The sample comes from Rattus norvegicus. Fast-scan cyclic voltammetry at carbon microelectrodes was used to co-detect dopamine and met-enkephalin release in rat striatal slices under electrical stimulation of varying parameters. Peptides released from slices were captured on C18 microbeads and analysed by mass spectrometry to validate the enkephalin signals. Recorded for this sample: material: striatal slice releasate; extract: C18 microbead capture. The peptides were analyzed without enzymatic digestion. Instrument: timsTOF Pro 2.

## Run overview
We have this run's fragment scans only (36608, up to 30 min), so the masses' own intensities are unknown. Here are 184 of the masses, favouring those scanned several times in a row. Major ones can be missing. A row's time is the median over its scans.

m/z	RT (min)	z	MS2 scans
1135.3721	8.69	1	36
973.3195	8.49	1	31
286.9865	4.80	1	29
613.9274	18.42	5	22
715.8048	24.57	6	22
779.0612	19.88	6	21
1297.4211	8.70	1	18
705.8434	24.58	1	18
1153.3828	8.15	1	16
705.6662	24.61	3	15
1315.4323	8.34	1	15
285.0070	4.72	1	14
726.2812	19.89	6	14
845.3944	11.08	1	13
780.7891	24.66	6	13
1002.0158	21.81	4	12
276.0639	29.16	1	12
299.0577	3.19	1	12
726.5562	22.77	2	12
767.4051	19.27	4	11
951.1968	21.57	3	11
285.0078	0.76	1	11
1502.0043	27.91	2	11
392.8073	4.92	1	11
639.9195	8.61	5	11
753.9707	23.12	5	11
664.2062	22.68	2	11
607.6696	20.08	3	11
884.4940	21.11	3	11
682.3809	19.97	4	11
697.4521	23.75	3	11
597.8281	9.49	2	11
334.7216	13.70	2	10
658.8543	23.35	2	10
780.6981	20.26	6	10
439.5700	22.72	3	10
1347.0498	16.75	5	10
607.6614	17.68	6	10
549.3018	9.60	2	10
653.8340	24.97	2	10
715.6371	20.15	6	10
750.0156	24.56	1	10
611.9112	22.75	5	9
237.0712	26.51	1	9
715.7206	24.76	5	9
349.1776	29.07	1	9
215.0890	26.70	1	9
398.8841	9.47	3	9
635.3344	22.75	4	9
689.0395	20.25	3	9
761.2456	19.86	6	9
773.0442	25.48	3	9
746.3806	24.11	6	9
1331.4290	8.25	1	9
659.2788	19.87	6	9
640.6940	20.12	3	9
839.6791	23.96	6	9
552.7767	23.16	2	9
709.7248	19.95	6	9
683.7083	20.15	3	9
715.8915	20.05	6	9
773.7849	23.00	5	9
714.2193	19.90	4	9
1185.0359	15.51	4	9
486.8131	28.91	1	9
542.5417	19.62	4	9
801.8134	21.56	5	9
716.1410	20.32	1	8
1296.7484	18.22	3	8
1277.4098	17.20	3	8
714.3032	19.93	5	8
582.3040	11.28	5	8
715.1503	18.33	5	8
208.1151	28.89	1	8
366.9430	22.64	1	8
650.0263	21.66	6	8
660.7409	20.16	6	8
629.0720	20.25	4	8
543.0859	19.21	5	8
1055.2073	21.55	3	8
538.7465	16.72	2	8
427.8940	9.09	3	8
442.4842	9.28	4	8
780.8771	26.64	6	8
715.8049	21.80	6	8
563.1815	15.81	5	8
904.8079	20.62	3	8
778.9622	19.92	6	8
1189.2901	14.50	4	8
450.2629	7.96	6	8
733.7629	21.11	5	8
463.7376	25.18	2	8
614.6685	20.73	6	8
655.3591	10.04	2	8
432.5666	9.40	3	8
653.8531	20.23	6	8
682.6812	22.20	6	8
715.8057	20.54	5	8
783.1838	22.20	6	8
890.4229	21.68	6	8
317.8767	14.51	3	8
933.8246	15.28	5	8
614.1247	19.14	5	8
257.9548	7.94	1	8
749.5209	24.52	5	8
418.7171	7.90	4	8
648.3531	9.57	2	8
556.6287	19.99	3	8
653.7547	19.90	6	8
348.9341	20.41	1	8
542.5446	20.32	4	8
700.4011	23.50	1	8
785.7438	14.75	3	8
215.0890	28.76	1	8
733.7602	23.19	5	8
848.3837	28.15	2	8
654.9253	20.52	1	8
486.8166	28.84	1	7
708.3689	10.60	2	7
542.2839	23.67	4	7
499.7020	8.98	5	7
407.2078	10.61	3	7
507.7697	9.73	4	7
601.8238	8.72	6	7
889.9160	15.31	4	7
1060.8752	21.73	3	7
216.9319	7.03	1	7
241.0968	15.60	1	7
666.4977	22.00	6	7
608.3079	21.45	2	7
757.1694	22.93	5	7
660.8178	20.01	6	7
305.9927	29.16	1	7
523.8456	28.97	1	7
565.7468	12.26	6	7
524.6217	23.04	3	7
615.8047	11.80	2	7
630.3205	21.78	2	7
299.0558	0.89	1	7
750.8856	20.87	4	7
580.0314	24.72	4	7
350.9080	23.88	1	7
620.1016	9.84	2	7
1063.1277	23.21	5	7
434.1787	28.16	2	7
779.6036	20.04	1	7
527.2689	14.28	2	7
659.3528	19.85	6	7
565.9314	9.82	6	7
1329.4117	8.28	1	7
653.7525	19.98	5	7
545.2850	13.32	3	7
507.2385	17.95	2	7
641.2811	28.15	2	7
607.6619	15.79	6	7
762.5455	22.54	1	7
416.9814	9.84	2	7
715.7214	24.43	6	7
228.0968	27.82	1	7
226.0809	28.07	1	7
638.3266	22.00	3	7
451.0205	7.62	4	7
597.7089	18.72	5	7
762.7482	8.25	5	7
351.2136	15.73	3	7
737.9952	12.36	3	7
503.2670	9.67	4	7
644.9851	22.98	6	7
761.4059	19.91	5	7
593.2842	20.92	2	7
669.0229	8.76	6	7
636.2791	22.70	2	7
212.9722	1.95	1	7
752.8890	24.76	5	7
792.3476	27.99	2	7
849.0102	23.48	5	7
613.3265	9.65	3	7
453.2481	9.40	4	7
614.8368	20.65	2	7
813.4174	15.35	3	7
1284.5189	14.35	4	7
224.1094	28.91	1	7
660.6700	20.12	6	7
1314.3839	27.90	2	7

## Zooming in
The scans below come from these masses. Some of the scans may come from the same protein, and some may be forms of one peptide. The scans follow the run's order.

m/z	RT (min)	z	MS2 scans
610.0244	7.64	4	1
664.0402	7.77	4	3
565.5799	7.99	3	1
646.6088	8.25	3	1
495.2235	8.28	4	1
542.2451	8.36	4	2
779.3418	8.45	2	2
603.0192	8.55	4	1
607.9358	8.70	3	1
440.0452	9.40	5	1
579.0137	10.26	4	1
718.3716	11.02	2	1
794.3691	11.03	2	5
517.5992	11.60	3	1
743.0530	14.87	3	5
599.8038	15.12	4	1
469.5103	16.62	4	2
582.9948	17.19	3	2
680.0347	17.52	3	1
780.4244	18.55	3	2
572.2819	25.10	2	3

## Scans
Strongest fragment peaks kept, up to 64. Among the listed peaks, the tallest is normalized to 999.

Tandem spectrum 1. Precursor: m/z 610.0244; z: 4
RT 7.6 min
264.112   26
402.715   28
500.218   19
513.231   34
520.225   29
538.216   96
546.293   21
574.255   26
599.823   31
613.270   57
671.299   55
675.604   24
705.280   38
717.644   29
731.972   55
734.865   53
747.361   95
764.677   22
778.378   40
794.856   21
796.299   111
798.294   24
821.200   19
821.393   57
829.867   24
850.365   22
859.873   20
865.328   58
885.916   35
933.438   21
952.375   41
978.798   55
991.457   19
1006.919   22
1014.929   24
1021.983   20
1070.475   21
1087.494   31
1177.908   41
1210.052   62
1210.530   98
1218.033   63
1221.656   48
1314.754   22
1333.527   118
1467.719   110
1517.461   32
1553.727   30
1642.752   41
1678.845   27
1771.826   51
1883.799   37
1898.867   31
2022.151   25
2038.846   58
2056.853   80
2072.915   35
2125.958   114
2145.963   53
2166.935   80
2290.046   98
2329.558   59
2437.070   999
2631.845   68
Peptide call: HSSPEEESSPHQRTSGEGHHPK [probable]
Source protein: Protein phosphatase 1 regulatory subunit 1B (Ppp1r1b, Q6J4I0)
Peaks accounted for: b5-H2O = 520.225; b5 = 538.216; b20 3+ = 731.972; b7 = 796.299; y15 2+ = 821.393; b15-H2O 2+ = 829.867; b8-H2O = 865.328; y16 2+ = 885.916; b9-H2O = 952.375; y18 2+ = 1014.929; y10-H2O = 1087.494; y13 = 1467.719; b19-H2O = 2038.846; b19 = 2056.853; y19 = 2125.958; precursor = 2437.070

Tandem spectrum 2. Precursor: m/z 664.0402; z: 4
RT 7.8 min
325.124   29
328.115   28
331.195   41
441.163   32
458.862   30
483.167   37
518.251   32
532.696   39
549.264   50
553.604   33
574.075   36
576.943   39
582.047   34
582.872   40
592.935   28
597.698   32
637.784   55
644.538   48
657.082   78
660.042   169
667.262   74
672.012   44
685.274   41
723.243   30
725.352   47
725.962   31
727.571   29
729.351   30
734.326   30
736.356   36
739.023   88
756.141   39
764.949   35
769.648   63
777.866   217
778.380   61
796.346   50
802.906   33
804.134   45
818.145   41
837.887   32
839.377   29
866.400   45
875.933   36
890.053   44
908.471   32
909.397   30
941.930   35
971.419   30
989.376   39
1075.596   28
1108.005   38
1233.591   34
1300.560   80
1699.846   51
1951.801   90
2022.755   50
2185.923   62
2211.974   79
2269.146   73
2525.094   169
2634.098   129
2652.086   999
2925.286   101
Peptide call: EHSSPEEESSPHQRTSGEGHHPKS [probable]
Source protein: Protein phosphatase 1 regulatory subunit 1B (Ppp1r1b, Q6J4I0)
Peaks accounted for: b6-H2O 2+ = 325.124; y3 = 331.195; b4 = 441.163; y16 3+ = 576.943; b6 = 667.262; y13 2+ = 729.351; y14 2+ = 777.866; y14 2+ isotope = 778.380; y22 3+ = 796.346; b20 = 2185.923

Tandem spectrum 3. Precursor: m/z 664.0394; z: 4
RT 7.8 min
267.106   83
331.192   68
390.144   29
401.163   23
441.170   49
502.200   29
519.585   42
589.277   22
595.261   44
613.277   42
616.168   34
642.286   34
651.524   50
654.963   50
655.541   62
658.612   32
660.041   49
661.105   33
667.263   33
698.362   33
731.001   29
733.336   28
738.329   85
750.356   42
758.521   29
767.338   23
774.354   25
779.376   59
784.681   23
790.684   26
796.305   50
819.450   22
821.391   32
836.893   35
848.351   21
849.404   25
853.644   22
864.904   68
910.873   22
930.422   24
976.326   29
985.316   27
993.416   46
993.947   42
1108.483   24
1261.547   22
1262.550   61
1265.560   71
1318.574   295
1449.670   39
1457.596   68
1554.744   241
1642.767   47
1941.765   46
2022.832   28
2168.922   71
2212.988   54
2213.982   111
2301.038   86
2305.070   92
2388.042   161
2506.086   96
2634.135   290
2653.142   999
Same precursor as scan 2 and at about the same time. Recurring here: scan 2's b4, b6 and y3.
Peptide call: EHSSPEEESSPHQRTSGEGHHPKS [probable]
Source protein: Protein phosphatase 1 regulatory subunit 1B (Ppp1r1b, Q6J4I0)
Peaks accounted for: b2 = 267.106; y3 = 331.192; int SSPE = 401.163; b4 = 441.170; b6 = 667.263; y20 3+ = 738.329; y21 3+ = 767.338; y7-NH3 = 774.354; b7 = 796.305; y15 2+ = 821.391; y16 2+ = 864.904; y18 2+ = 993.947; y23 2+ = 1262.550; b23-H2O 2+ = 1265.560; y14 = 1554.744; y20 = 2212.988; y20 isotope = 2213.982; y23-H2O = 2506.086; precursor = 2653.142

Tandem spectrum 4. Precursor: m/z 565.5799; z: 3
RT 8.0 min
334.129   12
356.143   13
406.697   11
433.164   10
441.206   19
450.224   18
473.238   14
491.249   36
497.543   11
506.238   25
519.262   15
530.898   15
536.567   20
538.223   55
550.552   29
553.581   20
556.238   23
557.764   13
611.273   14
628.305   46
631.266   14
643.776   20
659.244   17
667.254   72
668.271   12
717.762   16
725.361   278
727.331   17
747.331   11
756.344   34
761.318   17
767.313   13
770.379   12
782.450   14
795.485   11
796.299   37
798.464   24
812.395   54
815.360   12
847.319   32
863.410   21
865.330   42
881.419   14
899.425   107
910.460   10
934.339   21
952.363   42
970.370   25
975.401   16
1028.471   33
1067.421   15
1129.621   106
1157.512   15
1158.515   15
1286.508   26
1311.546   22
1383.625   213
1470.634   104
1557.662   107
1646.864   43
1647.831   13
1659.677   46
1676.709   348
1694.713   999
Compared with scan 1, the neutral mass is about 742.35 Da lighter. Recurring here: scan 1's b5 and b7. Moved by the same mass, divided by the ion's charge: that scan's y13 to 725.361 (y6 here), y15 2+ to 450.224 (y8 2+ here), y19 to 1383.625 (y12 here).
Peptide call: HSSPEEESSPHQRTS [secure]
Source protein: Protein phosphatase 1 regulatory subunit 1B (Ppp1r1b, Q6J4I0)
Peaks accounted for: b6 2+ = 334.129; int PEE = 356.143; y7 2+ = 406.697; b8-H2O 2+ = 433.164; y8-H2O 2+ = 441.206; y8 2+ = 450.224; y4-H2O = 473.238; y4 = 491.249; b5 = 538.223; y5-NH3 = 611.273; y5 = 628.305; y11 2+ = 643.776; int PEEESS = 659.244; b6 = 667.254; y6 = 725.361; b7 = 796.299; y7 = 812.395; b8-H2O = 865.330; y8-H2O = 881.419; y8 = 899.425; b9-H2O = 952.363; b9 = 970.370; y9 = 1028.471; b10 = 1067.421; y10 = 1157.512; y10 isotope = 1158.515; y12 = 1383.625; y13 = 1470.634; y14 = 1557.662; precursor = 1694.713

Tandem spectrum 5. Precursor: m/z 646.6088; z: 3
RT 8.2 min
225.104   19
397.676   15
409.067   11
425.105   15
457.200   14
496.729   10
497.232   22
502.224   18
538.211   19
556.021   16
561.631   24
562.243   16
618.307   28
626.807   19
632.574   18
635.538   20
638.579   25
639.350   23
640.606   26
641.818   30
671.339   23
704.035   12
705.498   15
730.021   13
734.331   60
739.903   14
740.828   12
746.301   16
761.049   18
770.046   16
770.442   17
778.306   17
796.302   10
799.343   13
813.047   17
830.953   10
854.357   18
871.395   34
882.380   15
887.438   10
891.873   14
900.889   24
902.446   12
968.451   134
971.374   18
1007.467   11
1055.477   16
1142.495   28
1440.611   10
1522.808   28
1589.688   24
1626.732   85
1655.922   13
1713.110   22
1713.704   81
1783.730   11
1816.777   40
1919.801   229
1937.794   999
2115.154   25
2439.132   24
Compared with scan 4, the neutral mass is about 243.09 Da heavier. Recurring here: that scan's b5 and b7. Moved by the same mass: that scan's y4 to 734.331 (y7 here), y5 to 871.395 (y8 here), y6 to 968.451 (y9 here), y7 to 1055.477 (y10 here), y8 to 1142.495 (y11 here).
Peptide call: HSSPEEESSPHQRTSGEG [secure]
Source protein: Protein phosphatase 1 regulatory subunit 1B (Ppp1r1b, Q6J4I0)
Peaks accounted for: b2 = 225.104; b5 = 538.211; precursor-H2O 3+ = 640.606; y7 = 734.331; b7-H2O = 778.306; b7 = 796.302; y8-NH3 = 854.357; y8 = 871.395; y17-H2O 2+ = 891.873; y17 2+ = 900.889; y9 = 968.451; y10 = 1055.477; y11 = 1142.495; b14 = 1589.688; y15 = 1626.732; y16 = 1713.704; y17-NH3 = 1783.730; precursor = 1937.794

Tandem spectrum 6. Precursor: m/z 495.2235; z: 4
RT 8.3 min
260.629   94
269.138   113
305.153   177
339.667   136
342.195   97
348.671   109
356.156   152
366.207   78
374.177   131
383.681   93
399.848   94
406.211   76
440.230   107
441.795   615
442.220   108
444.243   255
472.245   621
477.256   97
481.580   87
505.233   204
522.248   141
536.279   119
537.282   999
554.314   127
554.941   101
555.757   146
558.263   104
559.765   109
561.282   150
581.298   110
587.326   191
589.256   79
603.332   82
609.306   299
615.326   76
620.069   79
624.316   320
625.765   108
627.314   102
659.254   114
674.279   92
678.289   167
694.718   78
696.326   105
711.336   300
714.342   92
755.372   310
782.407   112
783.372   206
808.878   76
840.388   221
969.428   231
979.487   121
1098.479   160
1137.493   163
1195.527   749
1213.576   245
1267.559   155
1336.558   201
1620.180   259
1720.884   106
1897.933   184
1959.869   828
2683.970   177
Peptide call: RVSEHSSPEEESSPHQR [secure]
Source protein: Protein phosphatase 1 regulatory subunit 1B (Ppp1r1b, Q6J4I0)
Peaks accounted for: y4-NH3 2+ = 260.629; y4 2+ = 269.138; b5 2+ = 305.153; b6-H2O 2+ = 339.667; b6 2+ = 348.671; b7-NH3 2+ = 383.681; y3 = 440.230; b4 = 472.245; b9 2+ = 505.233; y4 = 537.282; y10-H2O 2+ = 589.256; b5 = 609.306; y5 = 624.316; b11-NH3 2+ = 625.765; int PEEESS = 659.254; b6 = 696.326; y6 = 711.336; a7 = 755.372; b7 = 783.372; y7 = 840.388; y8 = 969.428; y9 = 1098.479; y10 = 1195.527; b11 = 1267.559; b12-H2O = 1336.558

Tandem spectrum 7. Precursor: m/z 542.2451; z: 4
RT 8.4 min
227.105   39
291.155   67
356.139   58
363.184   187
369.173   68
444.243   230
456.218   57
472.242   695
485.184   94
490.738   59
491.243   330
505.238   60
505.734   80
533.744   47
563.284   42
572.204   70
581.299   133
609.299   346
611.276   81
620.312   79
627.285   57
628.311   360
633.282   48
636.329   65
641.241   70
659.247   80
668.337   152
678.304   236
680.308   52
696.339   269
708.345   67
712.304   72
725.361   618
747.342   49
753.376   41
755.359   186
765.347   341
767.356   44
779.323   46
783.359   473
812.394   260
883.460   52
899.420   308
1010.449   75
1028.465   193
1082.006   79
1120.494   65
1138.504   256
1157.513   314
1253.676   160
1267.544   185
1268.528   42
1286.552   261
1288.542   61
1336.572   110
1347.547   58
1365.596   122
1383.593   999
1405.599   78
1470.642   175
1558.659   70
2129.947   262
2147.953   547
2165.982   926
Compared with scan 6, the neutral mass is about 188.09 Da heavier. The peaks in common include that scan's b4, b5, b6, b7, b9 2+ and b11. Moved by the same mass, divided by the ion's charge: that scan's y3 to 628.311 (y5 here), y4 to 725.361 (y6 here), y4 2+ to 363.184 (y6 2+ here), y5 to 812.394 (y7 here), y6 to 899.420 (y8 here).
Peptide call: RVSEHSSPEEESSPHQRTS [secure]
Source protein: Protein phosphatase 1 regulatory subunit 1B (Ppp1r1b, Q6J4I0)
Peaks accounted for: int PE = 227.105; int PEE = 356.139; y6 2+ = 363.184; b4 = 472.242; int PEEE = 485.184; y4 = 491.243; b9 2+ = 505.238; y9-H2O 2+ = 505.734; b5 = 609.299; y5-NH3 = 611.276; int PHQRT = 620.312; y5 = 628.311; int PEEESS = 659.247; a6 = 668.337; b6 = 696.339; y6-NH3 = 708.345; b13-H2O 2+ = 712.304; y6 = 725.361; b7-H2O = 765.347; y14 2+ = 779.323; b7 = 783.359; y7 = 812.394; y8 = 899.420; y9-H2O = 1010.449; y9 = 1028.465; b10-H2O = 1120.494; b10 = 1138.504; y10 = 1157.513; b11 = 1267.544; y11-H2O = 1268.528; y11 = 1286.552; b12-H2O = 1336.572; y12-H2O = 1365.596; y12 = 1383.593; y13 = 1470.642; precursor = 2165.982

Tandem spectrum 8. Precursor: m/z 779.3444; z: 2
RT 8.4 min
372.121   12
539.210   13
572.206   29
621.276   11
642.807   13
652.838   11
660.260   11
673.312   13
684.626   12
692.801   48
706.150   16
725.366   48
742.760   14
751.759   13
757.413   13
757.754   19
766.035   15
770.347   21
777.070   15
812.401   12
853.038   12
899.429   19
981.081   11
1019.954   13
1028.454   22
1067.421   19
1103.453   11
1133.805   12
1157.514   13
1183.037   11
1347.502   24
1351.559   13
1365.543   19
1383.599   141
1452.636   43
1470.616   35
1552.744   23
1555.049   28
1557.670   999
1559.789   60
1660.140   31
Compared with scan 4, the neutral mass is about 137.04 Da lighter. Recurring here: scan 4's y6, y7, y8, y9, y10, y12 and y13.
Peptide call: SSPEEESSPHQRTS [secure]
Source protein: Protein phosphatase 1 regulatory subunit 1B (Ppp1r1b, Q6J4I0)
Peaks accounted for: y6 = 725.366; precursor-H2O 2+ = 770.347; y7 = 812.401; y8 = 899.429; y9 = 1028.454; b10 = 1067.421; y10 = 1157.514; b12 = 1351.559; y12 = 1383.599; b13 = 1452.636; y13 = 1470.616; precursor = 1557.670

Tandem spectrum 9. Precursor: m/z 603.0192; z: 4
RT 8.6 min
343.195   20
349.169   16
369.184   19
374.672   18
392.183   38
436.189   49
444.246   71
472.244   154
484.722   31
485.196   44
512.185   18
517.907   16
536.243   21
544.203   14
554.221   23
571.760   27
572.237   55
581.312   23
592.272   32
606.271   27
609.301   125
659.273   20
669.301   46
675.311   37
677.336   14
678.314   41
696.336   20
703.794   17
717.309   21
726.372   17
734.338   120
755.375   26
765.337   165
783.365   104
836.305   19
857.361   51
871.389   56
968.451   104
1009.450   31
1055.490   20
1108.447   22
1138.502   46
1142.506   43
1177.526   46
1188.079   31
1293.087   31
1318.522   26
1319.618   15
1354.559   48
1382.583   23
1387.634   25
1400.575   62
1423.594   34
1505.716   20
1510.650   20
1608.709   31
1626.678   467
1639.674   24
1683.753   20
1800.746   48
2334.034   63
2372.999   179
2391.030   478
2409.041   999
Against scan 7, the neutral mass is about 243.10 Da heavier. The peaks in common include that scan's b4, b5, b6, b7 and b10. Shifted by that mass, divided by the ion's charge: scan 7's y4 to 734.338 (y7 here), y5 to 871.389 (y8 here), y6 to 968.451 (y9 here), y6 2+ to 484.722 (y9 2+ here), y7 to 1055.490 (y10 here).
Peptide call: RVSEHSSPEEESSPHQRTSGEG [secure]
Source protein: Protein phosphatase 1 regulatory subunit 1B (Ppp1r1b, Q6J4I0)
Peaks accounted for: b3 = 343.195; b7 2+ = 392.183; y8 2+ = 436.189; a4 = 444.246; b4 = 472.244; y9 2+ = 484.722; y11 2+ = 571.760; a5 = 581.312; b5-NH3 = 592.272; y6 = 606.271; b5 = 609.301; b12-NH3 2+ = 669.301; b6-H2O = 678.314; b6 = 696.336; y7-NH3 = 717.309; y7 = 734.338; a7 = 755.375; y14 2+ = 765.337; b7 = 783.365; y16 2+ = 857.361; y8 = 871.389; y9 = 968.451; b9 = 1009.450; y10 = 1055.490; b10 = 1138.502; y11 = 1142.506; b12 = 1354.559; y13-H2O = 1382.583; y13 = 1400.575; b13-H2O = 1423.594; y15-H2O = 1608.709; y15 = 1626.678; y17 = 1800.746; b21 = 2334.034; precursor = 2409.041

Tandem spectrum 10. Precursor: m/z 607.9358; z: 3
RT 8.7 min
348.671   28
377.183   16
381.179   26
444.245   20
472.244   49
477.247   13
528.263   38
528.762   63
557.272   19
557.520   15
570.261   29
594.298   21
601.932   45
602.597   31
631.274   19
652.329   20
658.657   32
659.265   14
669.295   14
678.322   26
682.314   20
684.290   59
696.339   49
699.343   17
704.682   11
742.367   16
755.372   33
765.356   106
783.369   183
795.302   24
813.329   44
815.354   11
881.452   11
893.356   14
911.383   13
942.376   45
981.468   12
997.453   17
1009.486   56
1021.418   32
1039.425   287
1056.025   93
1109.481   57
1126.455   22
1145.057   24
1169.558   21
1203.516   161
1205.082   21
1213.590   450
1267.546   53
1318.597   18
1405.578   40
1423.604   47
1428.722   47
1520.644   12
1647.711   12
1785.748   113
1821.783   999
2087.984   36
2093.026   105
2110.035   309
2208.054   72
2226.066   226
Compared with scan 6, this peptide measures about 156.08 Da lighter. Recurring here: that scan's b4, b6, b6 2+, b7 and b11. Moved by the same mass: that scan's y10 to 1039.425 (y9 here).
Peptide call: RVSEHSSPEEESSPHQ [secure]
Source protein: Protein phosphatase 1 regulatory subunit 1B (Ppp1r1b, Q6J4I0)
Peaks accounted for: b6 2+ = 348.671; y3 = 381.179; b4 = 472.244; precursor-H2O 3+ = 601.932; b6-H2O = 678.322; y6 = 684.290; b6 = 696.339; a7 = 755.372; b7-H2O = 765.356; b7 = 783.369; y7 = 813.329; y8 = 942.376; y9-H2O = 1021.418; y9 = 1039.425; y10 = 1126.455; b11 = 1267.546; b13-H2O = 1423.604; b14-H2O = 1520.644; precursor = 1821.783

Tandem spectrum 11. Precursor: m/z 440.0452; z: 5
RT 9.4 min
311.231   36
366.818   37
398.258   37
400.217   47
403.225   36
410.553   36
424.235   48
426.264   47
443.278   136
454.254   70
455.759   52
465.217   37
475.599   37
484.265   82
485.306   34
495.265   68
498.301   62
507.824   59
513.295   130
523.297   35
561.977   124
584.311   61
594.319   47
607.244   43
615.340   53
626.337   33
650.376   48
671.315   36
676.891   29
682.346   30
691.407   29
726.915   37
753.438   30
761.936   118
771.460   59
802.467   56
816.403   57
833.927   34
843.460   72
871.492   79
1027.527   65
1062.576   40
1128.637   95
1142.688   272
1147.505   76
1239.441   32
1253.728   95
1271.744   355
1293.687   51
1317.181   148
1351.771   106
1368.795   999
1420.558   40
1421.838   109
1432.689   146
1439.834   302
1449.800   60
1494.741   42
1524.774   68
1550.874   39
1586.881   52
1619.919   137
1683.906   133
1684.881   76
Peptide call: SSKPLPM[+15.9949]APEEKNKKARLR [probable]
Source protein: Serine/threonine-protein kinase PAK 3 (Pak3, Q62829)
Peaks accounted for: b4 = 400.217; int SKPL = 426.264; y7 2+ = 443.278; a5 = 485.306; y4-NH3 = 498.301; b5 = 513.295; y14 3+ = 561.977; y14-NH3 2+ = 833.927; y9 = 1142.688; y10-H2O = 1253.728; y10 = 1271.744; y11-NH3 = 1351.771; y11 = 1368.795; y12-H2O = 1421.838; y12 = 1439.834; y13 = 1586.881; y14-CH4SO = 1619.919; y14 = 1683.906

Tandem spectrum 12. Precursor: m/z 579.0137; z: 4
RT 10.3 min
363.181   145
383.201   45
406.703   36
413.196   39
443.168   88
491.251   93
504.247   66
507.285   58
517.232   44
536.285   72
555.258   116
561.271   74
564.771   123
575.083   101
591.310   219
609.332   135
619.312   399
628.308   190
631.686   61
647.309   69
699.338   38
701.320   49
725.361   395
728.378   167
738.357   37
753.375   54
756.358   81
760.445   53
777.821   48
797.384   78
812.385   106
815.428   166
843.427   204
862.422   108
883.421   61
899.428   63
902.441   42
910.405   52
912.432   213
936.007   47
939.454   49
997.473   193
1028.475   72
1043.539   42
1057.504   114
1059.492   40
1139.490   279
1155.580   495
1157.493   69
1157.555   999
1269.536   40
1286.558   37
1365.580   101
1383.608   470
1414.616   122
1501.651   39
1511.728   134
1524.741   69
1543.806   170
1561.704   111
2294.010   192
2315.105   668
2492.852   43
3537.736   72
Against scan 7, the neutral mass is about 147.07 Da heavier. Shared peaks include that scan's y6, y6 2+, y7, y8, y9, y10, y11 and y12. Moved by the same mass: that scan's b4 to 619.312 (b5 here), b5 to 756.358 (b6 here), b6 to 843.427 (b7 here), b11 to 1414.616 (b12 here).
Peptide call: FRVSEHSSPEEESSPHQRTS [secure]
Source protein: Protein phosphatase 1 regulatory subunit 1B (Ppp1r1b, Q6J4I0)
Peaks accounted for: y6 2+ = 363.181; y7 2+ = 406.703; b7-H2O 2+ = 413.196; int SPEE = 443.168; y4 = 491.251; b5 = 619.312; y5 = 628.308; y6 = 725.361; a6 = 728.378; b6-H2O = 738.357; b6 = 756.358; y7 = 812.385; b7 = 843.427; y8 = 899.428; b8-H2O = 912.432; y9 = 1028.475; b10-NH3 = 1139.490; y10 = 1157.493; y11-NH3 = 1269.536; y11 = 1286.558; y12-H2O = 1365.580; y12 = 1383.608; b12 = 1414.616; b13 = 1501.651

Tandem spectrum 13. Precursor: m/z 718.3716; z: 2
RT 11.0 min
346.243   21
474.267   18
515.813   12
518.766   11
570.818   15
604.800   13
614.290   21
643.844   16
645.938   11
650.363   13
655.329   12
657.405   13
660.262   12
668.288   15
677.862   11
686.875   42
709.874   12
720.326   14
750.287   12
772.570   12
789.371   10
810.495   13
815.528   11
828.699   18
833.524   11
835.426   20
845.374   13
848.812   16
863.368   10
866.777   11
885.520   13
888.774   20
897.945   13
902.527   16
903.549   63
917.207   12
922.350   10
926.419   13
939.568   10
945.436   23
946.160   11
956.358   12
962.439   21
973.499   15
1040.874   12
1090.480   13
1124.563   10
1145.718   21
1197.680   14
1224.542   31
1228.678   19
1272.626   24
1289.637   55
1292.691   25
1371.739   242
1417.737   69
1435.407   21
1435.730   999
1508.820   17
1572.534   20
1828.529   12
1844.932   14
Peptide call: [+42.0106]-TM[+15.9949]DKSELVQKAK [probable]
Source protein: 14-3-3 protein beta/alpha (Ywhab, P35213)
Peaks accounted for: y3 = 346.243; y9 2+ = 515.813; precursor-NH3 2+ = 709.874; b6 = 750.287; b7-H2O = 845.374; b7 = 863.368; y8-NH3 = 885.520; y8 = 902.527; b8-NH3 = 945.436; b8 = 962.439; b9 = 1090.480; y11-CH4SO = 1228.678; b11-NH3 = 1272.626; b11 = 1289.637; y11 = 1292.691; precursor = 1435.730

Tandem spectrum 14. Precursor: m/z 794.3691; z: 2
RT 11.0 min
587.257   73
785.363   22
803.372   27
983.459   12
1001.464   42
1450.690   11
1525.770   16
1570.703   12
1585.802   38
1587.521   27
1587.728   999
Peptide call: PGEEPRHPTPPESGT [uncertain]
Source protein: Protein phosphatase 1 regulatory subunit 1B (Ppp1r1b, Q6J4I0), if the peptide is right
Peaks accounted for: y6 = 587.257; y8 = 785.363; b7 = 803.372; b9-H2O = 983.459; b9 = 1001.464; b14-H2O = 1450.690; precursor = 1587.728

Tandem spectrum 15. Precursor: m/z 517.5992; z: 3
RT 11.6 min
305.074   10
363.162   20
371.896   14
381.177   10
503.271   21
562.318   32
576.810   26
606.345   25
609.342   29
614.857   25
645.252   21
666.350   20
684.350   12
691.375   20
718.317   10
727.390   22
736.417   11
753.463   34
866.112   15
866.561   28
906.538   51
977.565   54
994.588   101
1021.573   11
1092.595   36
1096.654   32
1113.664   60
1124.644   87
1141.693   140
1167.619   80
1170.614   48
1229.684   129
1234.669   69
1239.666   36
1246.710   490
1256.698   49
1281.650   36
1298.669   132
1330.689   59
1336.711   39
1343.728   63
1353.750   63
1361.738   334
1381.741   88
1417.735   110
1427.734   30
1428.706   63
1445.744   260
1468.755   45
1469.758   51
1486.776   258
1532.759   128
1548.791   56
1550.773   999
Peptide call: [+42.0106]-M[+15.9949]DPKDRKKIQFS [secure]
Source protein: Protein phosphatase 1 regulatory subunit 1B (Ppp1r1b, Q6J4I0)
Peaks accounted for: b2 = 305.074; y3-H2O = 363.162; y3 = 381.177; b9-H2O 2+ = 576.810; y10-H2O 2+ = 614.857; b5 = 645.252; int PKDRKK = 753.463; y7 = 906.538; y8 = 1021.573; b9 = 1170.614; y10-NH3 = 1229.684; b10-CH4SO = 1234.669; y10 = 1246.710; b10-NH3 = 1281.650; b10 = 1298.669; y11-H2O = 1343.728; y11 = 1361.738; b11-CH4SO = 1381.741; a11 = 1417.735; b11-H2O = 1427.734; b11-NH3 = 1428.706; b11 = 1445.744; precursor = 1550.773

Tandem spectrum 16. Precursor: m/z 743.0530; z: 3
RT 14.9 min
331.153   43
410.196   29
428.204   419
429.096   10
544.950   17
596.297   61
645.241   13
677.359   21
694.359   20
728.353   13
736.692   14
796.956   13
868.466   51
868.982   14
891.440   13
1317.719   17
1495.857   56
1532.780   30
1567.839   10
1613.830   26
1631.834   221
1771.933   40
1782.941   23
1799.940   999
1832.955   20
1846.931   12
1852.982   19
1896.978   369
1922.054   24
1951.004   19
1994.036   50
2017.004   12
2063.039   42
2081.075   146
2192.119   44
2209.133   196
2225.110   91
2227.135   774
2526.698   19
Peptide call: [+42.0106]-M[+15.9949]DPKDRKKIQFSVPAPPSQ [probable]
Source protein: Protein phosphatase 1 regulatory subunit 1B (Ppp1r1b, Q6J4I0)
Peaks accounted for: y3 = 331.153; y4-H2O = 410.196; y4 = 428.204; y6 = 596.297; b5 = 645.241; y7-H2O = 677.359; b15-H2O 2+ = 891.440; b12 = 1532.780; b13-CH4SO = 1567.839; b13-H2O = 1613.830; b13 = 1631.834; a15 = 1771.933; b15-NH3 = 1782.941; b15 = 1799.940; b16 = 1896.978; b17 = 1994.036; b18-H2O = 2063.039; b18 = 2081.075; precursor = 2227.135

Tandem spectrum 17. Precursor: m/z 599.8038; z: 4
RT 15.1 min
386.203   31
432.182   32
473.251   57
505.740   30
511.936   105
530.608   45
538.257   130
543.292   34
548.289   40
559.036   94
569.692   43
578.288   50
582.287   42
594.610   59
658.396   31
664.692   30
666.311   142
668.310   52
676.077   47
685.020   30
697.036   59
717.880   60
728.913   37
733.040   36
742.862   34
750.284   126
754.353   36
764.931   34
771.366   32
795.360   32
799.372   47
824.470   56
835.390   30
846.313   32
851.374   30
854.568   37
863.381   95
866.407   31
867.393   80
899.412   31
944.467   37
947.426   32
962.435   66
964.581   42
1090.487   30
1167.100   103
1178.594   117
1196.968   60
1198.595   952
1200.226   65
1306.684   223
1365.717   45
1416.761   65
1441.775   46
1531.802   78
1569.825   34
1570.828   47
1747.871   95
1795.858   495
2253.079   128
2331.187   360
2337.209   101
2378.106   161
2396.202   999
Relative to scan 13, the neutral mass is about 960.46 Da heavier. Shared peaks include that scan's b6, b7, b8 and b9. Shifted by that mass: that scan's y3 to 1306.684 (y11 here).
Peptide call: [+42.0106]-TM[+15.9949]DKSELVQKAKLAEQAERY [secure]
Source protein: 14-3-3 protein beta/alpha (Ywhab, P35213)
Peaks accounted for: b7 2+ = 432.182; b12 3+ = 473.251; y13 3+ = 511.936; y4 = 538.257; y5 = 666.311; y12 2+ = 717.880; b6 = 750.284; y6 = 795.360; b7-CH4SO = 799.372; b7-NH3 = 846.313; b7 = 863.381; y7 = 866.407; b8 = 962.435; b9 = 1090.487; y10 = 1178.594; precursor 2+ = 1198.595; y11 = 1306.684; y12-H2O = 1416.761; y19 = 2253.079; precursor = 2396.202

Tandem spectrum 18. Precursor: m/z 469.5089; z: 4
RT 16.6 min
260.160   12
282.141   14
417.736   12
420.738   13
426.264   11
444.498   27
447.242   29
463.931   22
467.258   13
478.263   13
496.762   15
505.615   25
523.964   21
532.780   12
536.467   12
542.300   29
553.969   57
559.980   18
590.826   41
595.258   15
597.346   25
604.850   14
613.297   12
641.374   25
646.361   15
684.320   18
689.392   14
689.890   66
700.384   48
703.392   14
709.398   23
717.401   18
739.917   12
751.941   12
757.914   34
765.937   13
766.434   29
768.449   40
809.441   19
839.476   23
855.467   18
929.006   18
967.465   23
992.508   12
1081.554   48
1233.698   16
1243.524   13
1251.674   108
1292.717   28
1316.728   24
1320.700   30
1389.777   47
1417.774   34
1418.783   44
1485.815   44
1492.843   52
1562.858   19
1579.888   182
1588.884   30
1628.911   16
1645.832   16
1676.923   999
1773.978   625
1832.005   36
Peptide call: TPPSLKAVQRIAESHLQ [secure]
Source protein: Protein phosphatase 1 regulatory subunit 1B (Ppp1r1b, Q6J4I0)
Peaks accounted for: y2 = 260.160; int PPS = 282.141; int PSLK = 426.264; b5-H2O = 478.263; y9-NH3 2+ = 532.780; y10 2+ = 590.826; y5 = 613.297; y6 = 684.320; b14 2+ = 739.917; y9 = 1081.554; y11-H2O = 1233.698; y11 = 1251.674; y13 = 1492.843; y14-NH3 = 1562.858; y14 = 1579.888; y15 = 1676.923; y16 = 1773.978

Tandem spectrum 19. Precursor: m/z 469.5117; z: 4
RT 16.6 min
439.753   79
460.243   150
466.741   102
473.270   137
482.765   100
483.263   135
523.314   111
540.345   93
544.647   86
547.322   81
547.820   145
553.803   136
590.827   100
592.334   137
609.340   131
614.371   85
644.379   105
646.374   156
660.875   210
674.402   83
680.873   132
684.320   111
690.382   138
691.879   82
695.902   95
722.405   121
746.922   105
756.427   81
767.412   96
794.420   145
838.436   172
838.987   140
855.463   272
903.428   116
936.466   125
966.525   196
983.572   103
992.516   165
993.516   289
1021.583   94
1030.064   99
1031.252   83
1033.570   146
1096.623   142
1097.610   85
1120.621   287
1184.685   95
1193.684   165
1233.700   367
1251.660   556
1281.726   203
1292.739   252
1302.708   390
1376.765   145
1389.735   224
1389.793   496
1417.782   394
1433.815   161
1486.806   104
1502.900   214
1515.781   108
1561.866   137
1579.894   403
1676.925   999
The same precursor as scan 18 and at about the same time. The peaks in common include that scan's y6, y10 2+, y11, y14 and y15.
Peptide call: TPPSLKAVQRIAESHLQ [probable]
Source protein: Protein phosphatase 1 regulatory subunit 1B (Ppp1r1b, Q6J4I0)
Peaks accounted for: int PPSLK = 523.314; y10 2+ = 590.827; y6 = 684.320; y12 2+ = 690.382; y13 2+ = 746.922; y8-NH3 = 936.466; y11 = 1251.660; y14-H2O = 1561.866; y14 = 1579.894; y15 = 1676.925

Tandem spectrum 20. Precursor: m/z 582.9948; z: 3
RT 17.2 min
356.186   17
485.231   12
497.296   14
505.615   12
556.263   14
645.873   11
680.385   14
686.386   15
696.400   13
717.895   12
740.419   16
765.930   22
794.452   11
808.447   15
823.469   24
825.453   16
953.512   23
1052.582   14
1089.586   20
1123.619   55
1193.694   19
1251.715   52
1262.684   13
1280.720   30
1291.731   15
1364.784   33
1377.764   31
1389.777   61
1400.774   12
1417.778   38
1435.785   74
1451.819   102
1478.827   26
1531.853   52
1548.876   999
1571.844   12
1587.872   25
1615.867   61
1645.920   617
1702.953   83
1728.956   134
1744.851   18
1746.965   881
Relative to scan 18, this peptide measures about 128.04 Da lighter. Moved by the same mass: scan 18's y6 to 556.263 (y5 here), y9 to 953.512 (y8 here), y11 to 1123.619 (y10 here), y13 to 1364.784 (y12 here), y14 to 1451.819 (y13 here).
Peptide call: TPPSLKAVQRIAESHL [secure]
Source protein: Protein phosphatase 1 regulatory subunit 1B (Ppp1r1b, Q6J4I0)
Peaks accounted for: y3 = 356.186; y4 = 485.231; y5 = 556.263; b13 2+ = 696.400; y13-NH3 2+ = 717.895; y14-H2O 2+ = 765.930; b15 2+ = 808.447; y15 2+ = 823.469; y7 = 825.453; y8 = 953.512; y9 = 1052.582; y10 = 1123.619; y11 = 1251.715; y12 = 1364.784; y13 = 1451.819; b14 = 1478.827; y14-NH3 = 1531.853; y14 = 1548.876; a15 = 1587.872; b15 = 1615.867; y15 = 1645.920; precursor = 1746.965

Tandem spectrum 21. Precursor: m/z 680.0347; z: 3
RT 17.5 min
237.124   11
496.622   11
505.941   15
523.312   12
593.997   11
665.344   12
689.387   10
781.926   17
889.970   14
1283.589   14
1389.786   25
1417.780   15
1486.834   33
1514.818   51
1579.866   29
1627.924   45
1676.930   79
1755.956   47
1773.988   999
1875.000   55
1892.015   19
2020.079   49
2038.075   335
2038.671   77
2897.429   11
Relative to scan 18, the neutral mass is about 163.08 Da heavier. Shared peaks include that scan's y14, y15 and y16.
Peptide call: YTPPSLKAVQRIAESHLQ [probable]
Source protein: Protein phosphatase 1 regulatory subunit 1B (Ppp1r1b, Q6J4I0)
Peaks accounted for: a2 = 237.124; int PPSLK = 523.312; y14-NH3 2+ = 781.926; b16 2+ = 889.970; y14 = 1579.866; y15 = 1676.930; y16-H2O = 1755.956; y16 = 1773.988; y17 = 1875.000; b17 = 1892.015; precursor = 2038.075

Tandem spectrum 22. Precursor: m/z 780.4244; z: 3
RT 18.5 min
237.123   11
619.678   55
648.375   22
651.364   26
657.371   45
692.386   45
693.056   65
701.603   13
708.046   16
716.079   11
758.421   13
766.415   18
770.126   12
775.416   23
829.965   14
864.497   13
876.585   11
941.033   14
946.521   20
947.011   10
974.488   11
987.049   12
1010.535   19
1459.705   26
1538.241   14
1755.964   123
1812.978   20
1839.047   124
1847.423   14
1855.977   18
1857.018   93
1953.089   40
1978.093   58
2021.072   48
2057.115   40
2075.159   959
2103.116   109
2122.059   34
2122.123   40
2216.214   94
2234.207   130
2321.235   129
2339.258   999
Peptide call: YTPPSLKAVQRIAESHLQTIS [favoured]
Source protein: Protein phosphatase 1 regulatory subunit 1B (Ppp1r1b, Q6J4I0), if the peptide is right
Peaks accounted for: a2 = 237.123; y19 3+ = 692.386; y17 2+ = 941.033; b17 2+ = 946.521; b17 2+ isotope = 947.011; b18 2+ = 1010.535; y18 = 1978.093; y19-H2O = 2057.115; y19 = 2075.159; b19-H2O = 2103.116; b20-H2O = 2216.214; b20 = 2234.207; precursor = 2339.258

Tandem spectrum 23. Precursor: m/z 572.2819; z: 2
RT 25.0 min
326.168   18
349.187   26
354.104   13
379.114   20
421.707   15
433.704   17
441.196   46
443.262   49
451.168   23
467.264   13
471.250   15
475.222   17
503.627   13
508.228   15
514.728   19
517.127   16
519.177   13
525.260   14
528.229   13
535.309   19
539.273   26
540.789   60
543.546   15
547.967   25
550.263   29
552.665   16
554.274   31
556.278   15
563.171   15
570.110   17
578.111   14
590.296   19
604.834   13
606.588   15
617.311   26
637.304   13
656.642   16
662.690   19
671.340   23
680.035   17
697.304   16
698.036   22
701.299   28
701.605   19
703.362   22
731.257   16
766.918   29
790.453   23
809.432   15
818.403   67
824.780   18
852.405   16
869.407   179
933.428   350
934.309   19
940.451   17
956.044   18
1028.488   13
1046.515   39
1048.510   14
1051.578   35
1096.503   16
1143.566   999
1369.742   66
Peptide call: PIDDLM[+15.9949]PAQK [secure]
Source protein: Creatine kinase B-type (Ckb, P07335)
Peaks accounted for: b3 = 326.168; b4 = 441.196; y4 = 443.262; b5 = 554.274; y5 = 590.296; b6 = 701.299; y6 = 703.362; y7 = 818.403; b8 = 869.407; y8 = 933.428; y9-H2O = 1028.488; y9 = 1046.515; precursor = 1143.566

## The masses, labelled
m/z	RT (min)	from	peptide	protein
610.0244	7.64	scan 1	HSSPEEESSPHQRTSGEGHHPK	Ppp1r1b
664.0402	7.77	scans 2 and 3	EHSSPEEESSPHQRTSGEGHHPKS	Ppp1r1b
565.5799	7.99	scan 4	HSSPEEESSPHQRTS	Ppp1r1b
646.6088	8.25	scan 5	HSSPEEESSPHQRTSGEG	Ppp1r1b
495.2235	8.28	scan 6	RVSEHSSPEEESSPHQR	Ppp1r1b
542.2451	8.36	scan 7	RVSEHSSPEEESSPHQRTS	Ppp1r1b
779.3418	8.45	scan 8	SSPEEESSPHQRTS	Ppp1r1b
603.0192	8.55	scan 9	RVSEHSSPEEESSPHQRTSGEG	Ppp1r1b
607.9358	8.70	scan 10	RVSEHSSPEEESSPHQ	Ppp1r1b
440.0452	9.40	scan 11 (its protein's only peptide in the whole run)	SSKPLPM[+15.9949]APEEKNKKARLR	Pak3 (rests on one peptide)
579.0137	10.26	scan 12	FRVSEHSSPEEESSPHQRTS	Ppp1r1b
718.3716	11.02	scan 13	[+42.0106]-TM[+15.9949]DKSELVQKAK	Ywhab
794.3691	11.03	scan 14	PGEEPRHPTPPESGT (uncertain)	Ppp1r1b, if the peptide is right
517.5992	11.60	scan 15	[+42.0106]-M[+15.9949]DPKDRKKIQFS	Ppp1r1b
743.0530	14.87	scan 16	[+42.0106]-M[+15.9949]DPKDRKKIQFSVPAPPSQ	Ppp1r1b
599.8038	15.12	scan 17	[+42.0106]-TM[+15.9949]DKSELVQKAKLAEQAERY	Ywhab
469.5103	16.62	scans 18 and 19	TPPSLKAVQRIAESHLQ	Ppp1r1b
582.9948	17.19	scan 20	TPPSLKAVQRIAESHL	Ppp1r1b
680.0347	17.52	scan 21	YTPPSLKAVQRIAESHLQ	Ppp1r1b
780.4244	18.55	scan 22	YTPPSLKAVQRIAESHLQTIS (uncertain)	Ppp1r1b, if the peptide is right
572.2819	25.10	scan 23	PIDDLM[+15.9949]PAQK	Ckb

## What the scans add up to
- Scans 1, 2, 3, 4, 5, 6, 7, 8, 9, 10, 12, 15, 16, 18, 19, 20 and 21: 15 peptides of Protein phosphatase 1 regulatory subunit 1B (Ppp1r1b, Q6J4I0). These scans cover residues 1-19, 39-66 and 74-91 of its 205 residues. Scans 14 and 22 may belong here too.
- Scans 13 and 17: 2 peptides of 14-3-3 protein beta/alpha (Ywhab, P35213). These scans cover residues 2-21 of its 246 residues.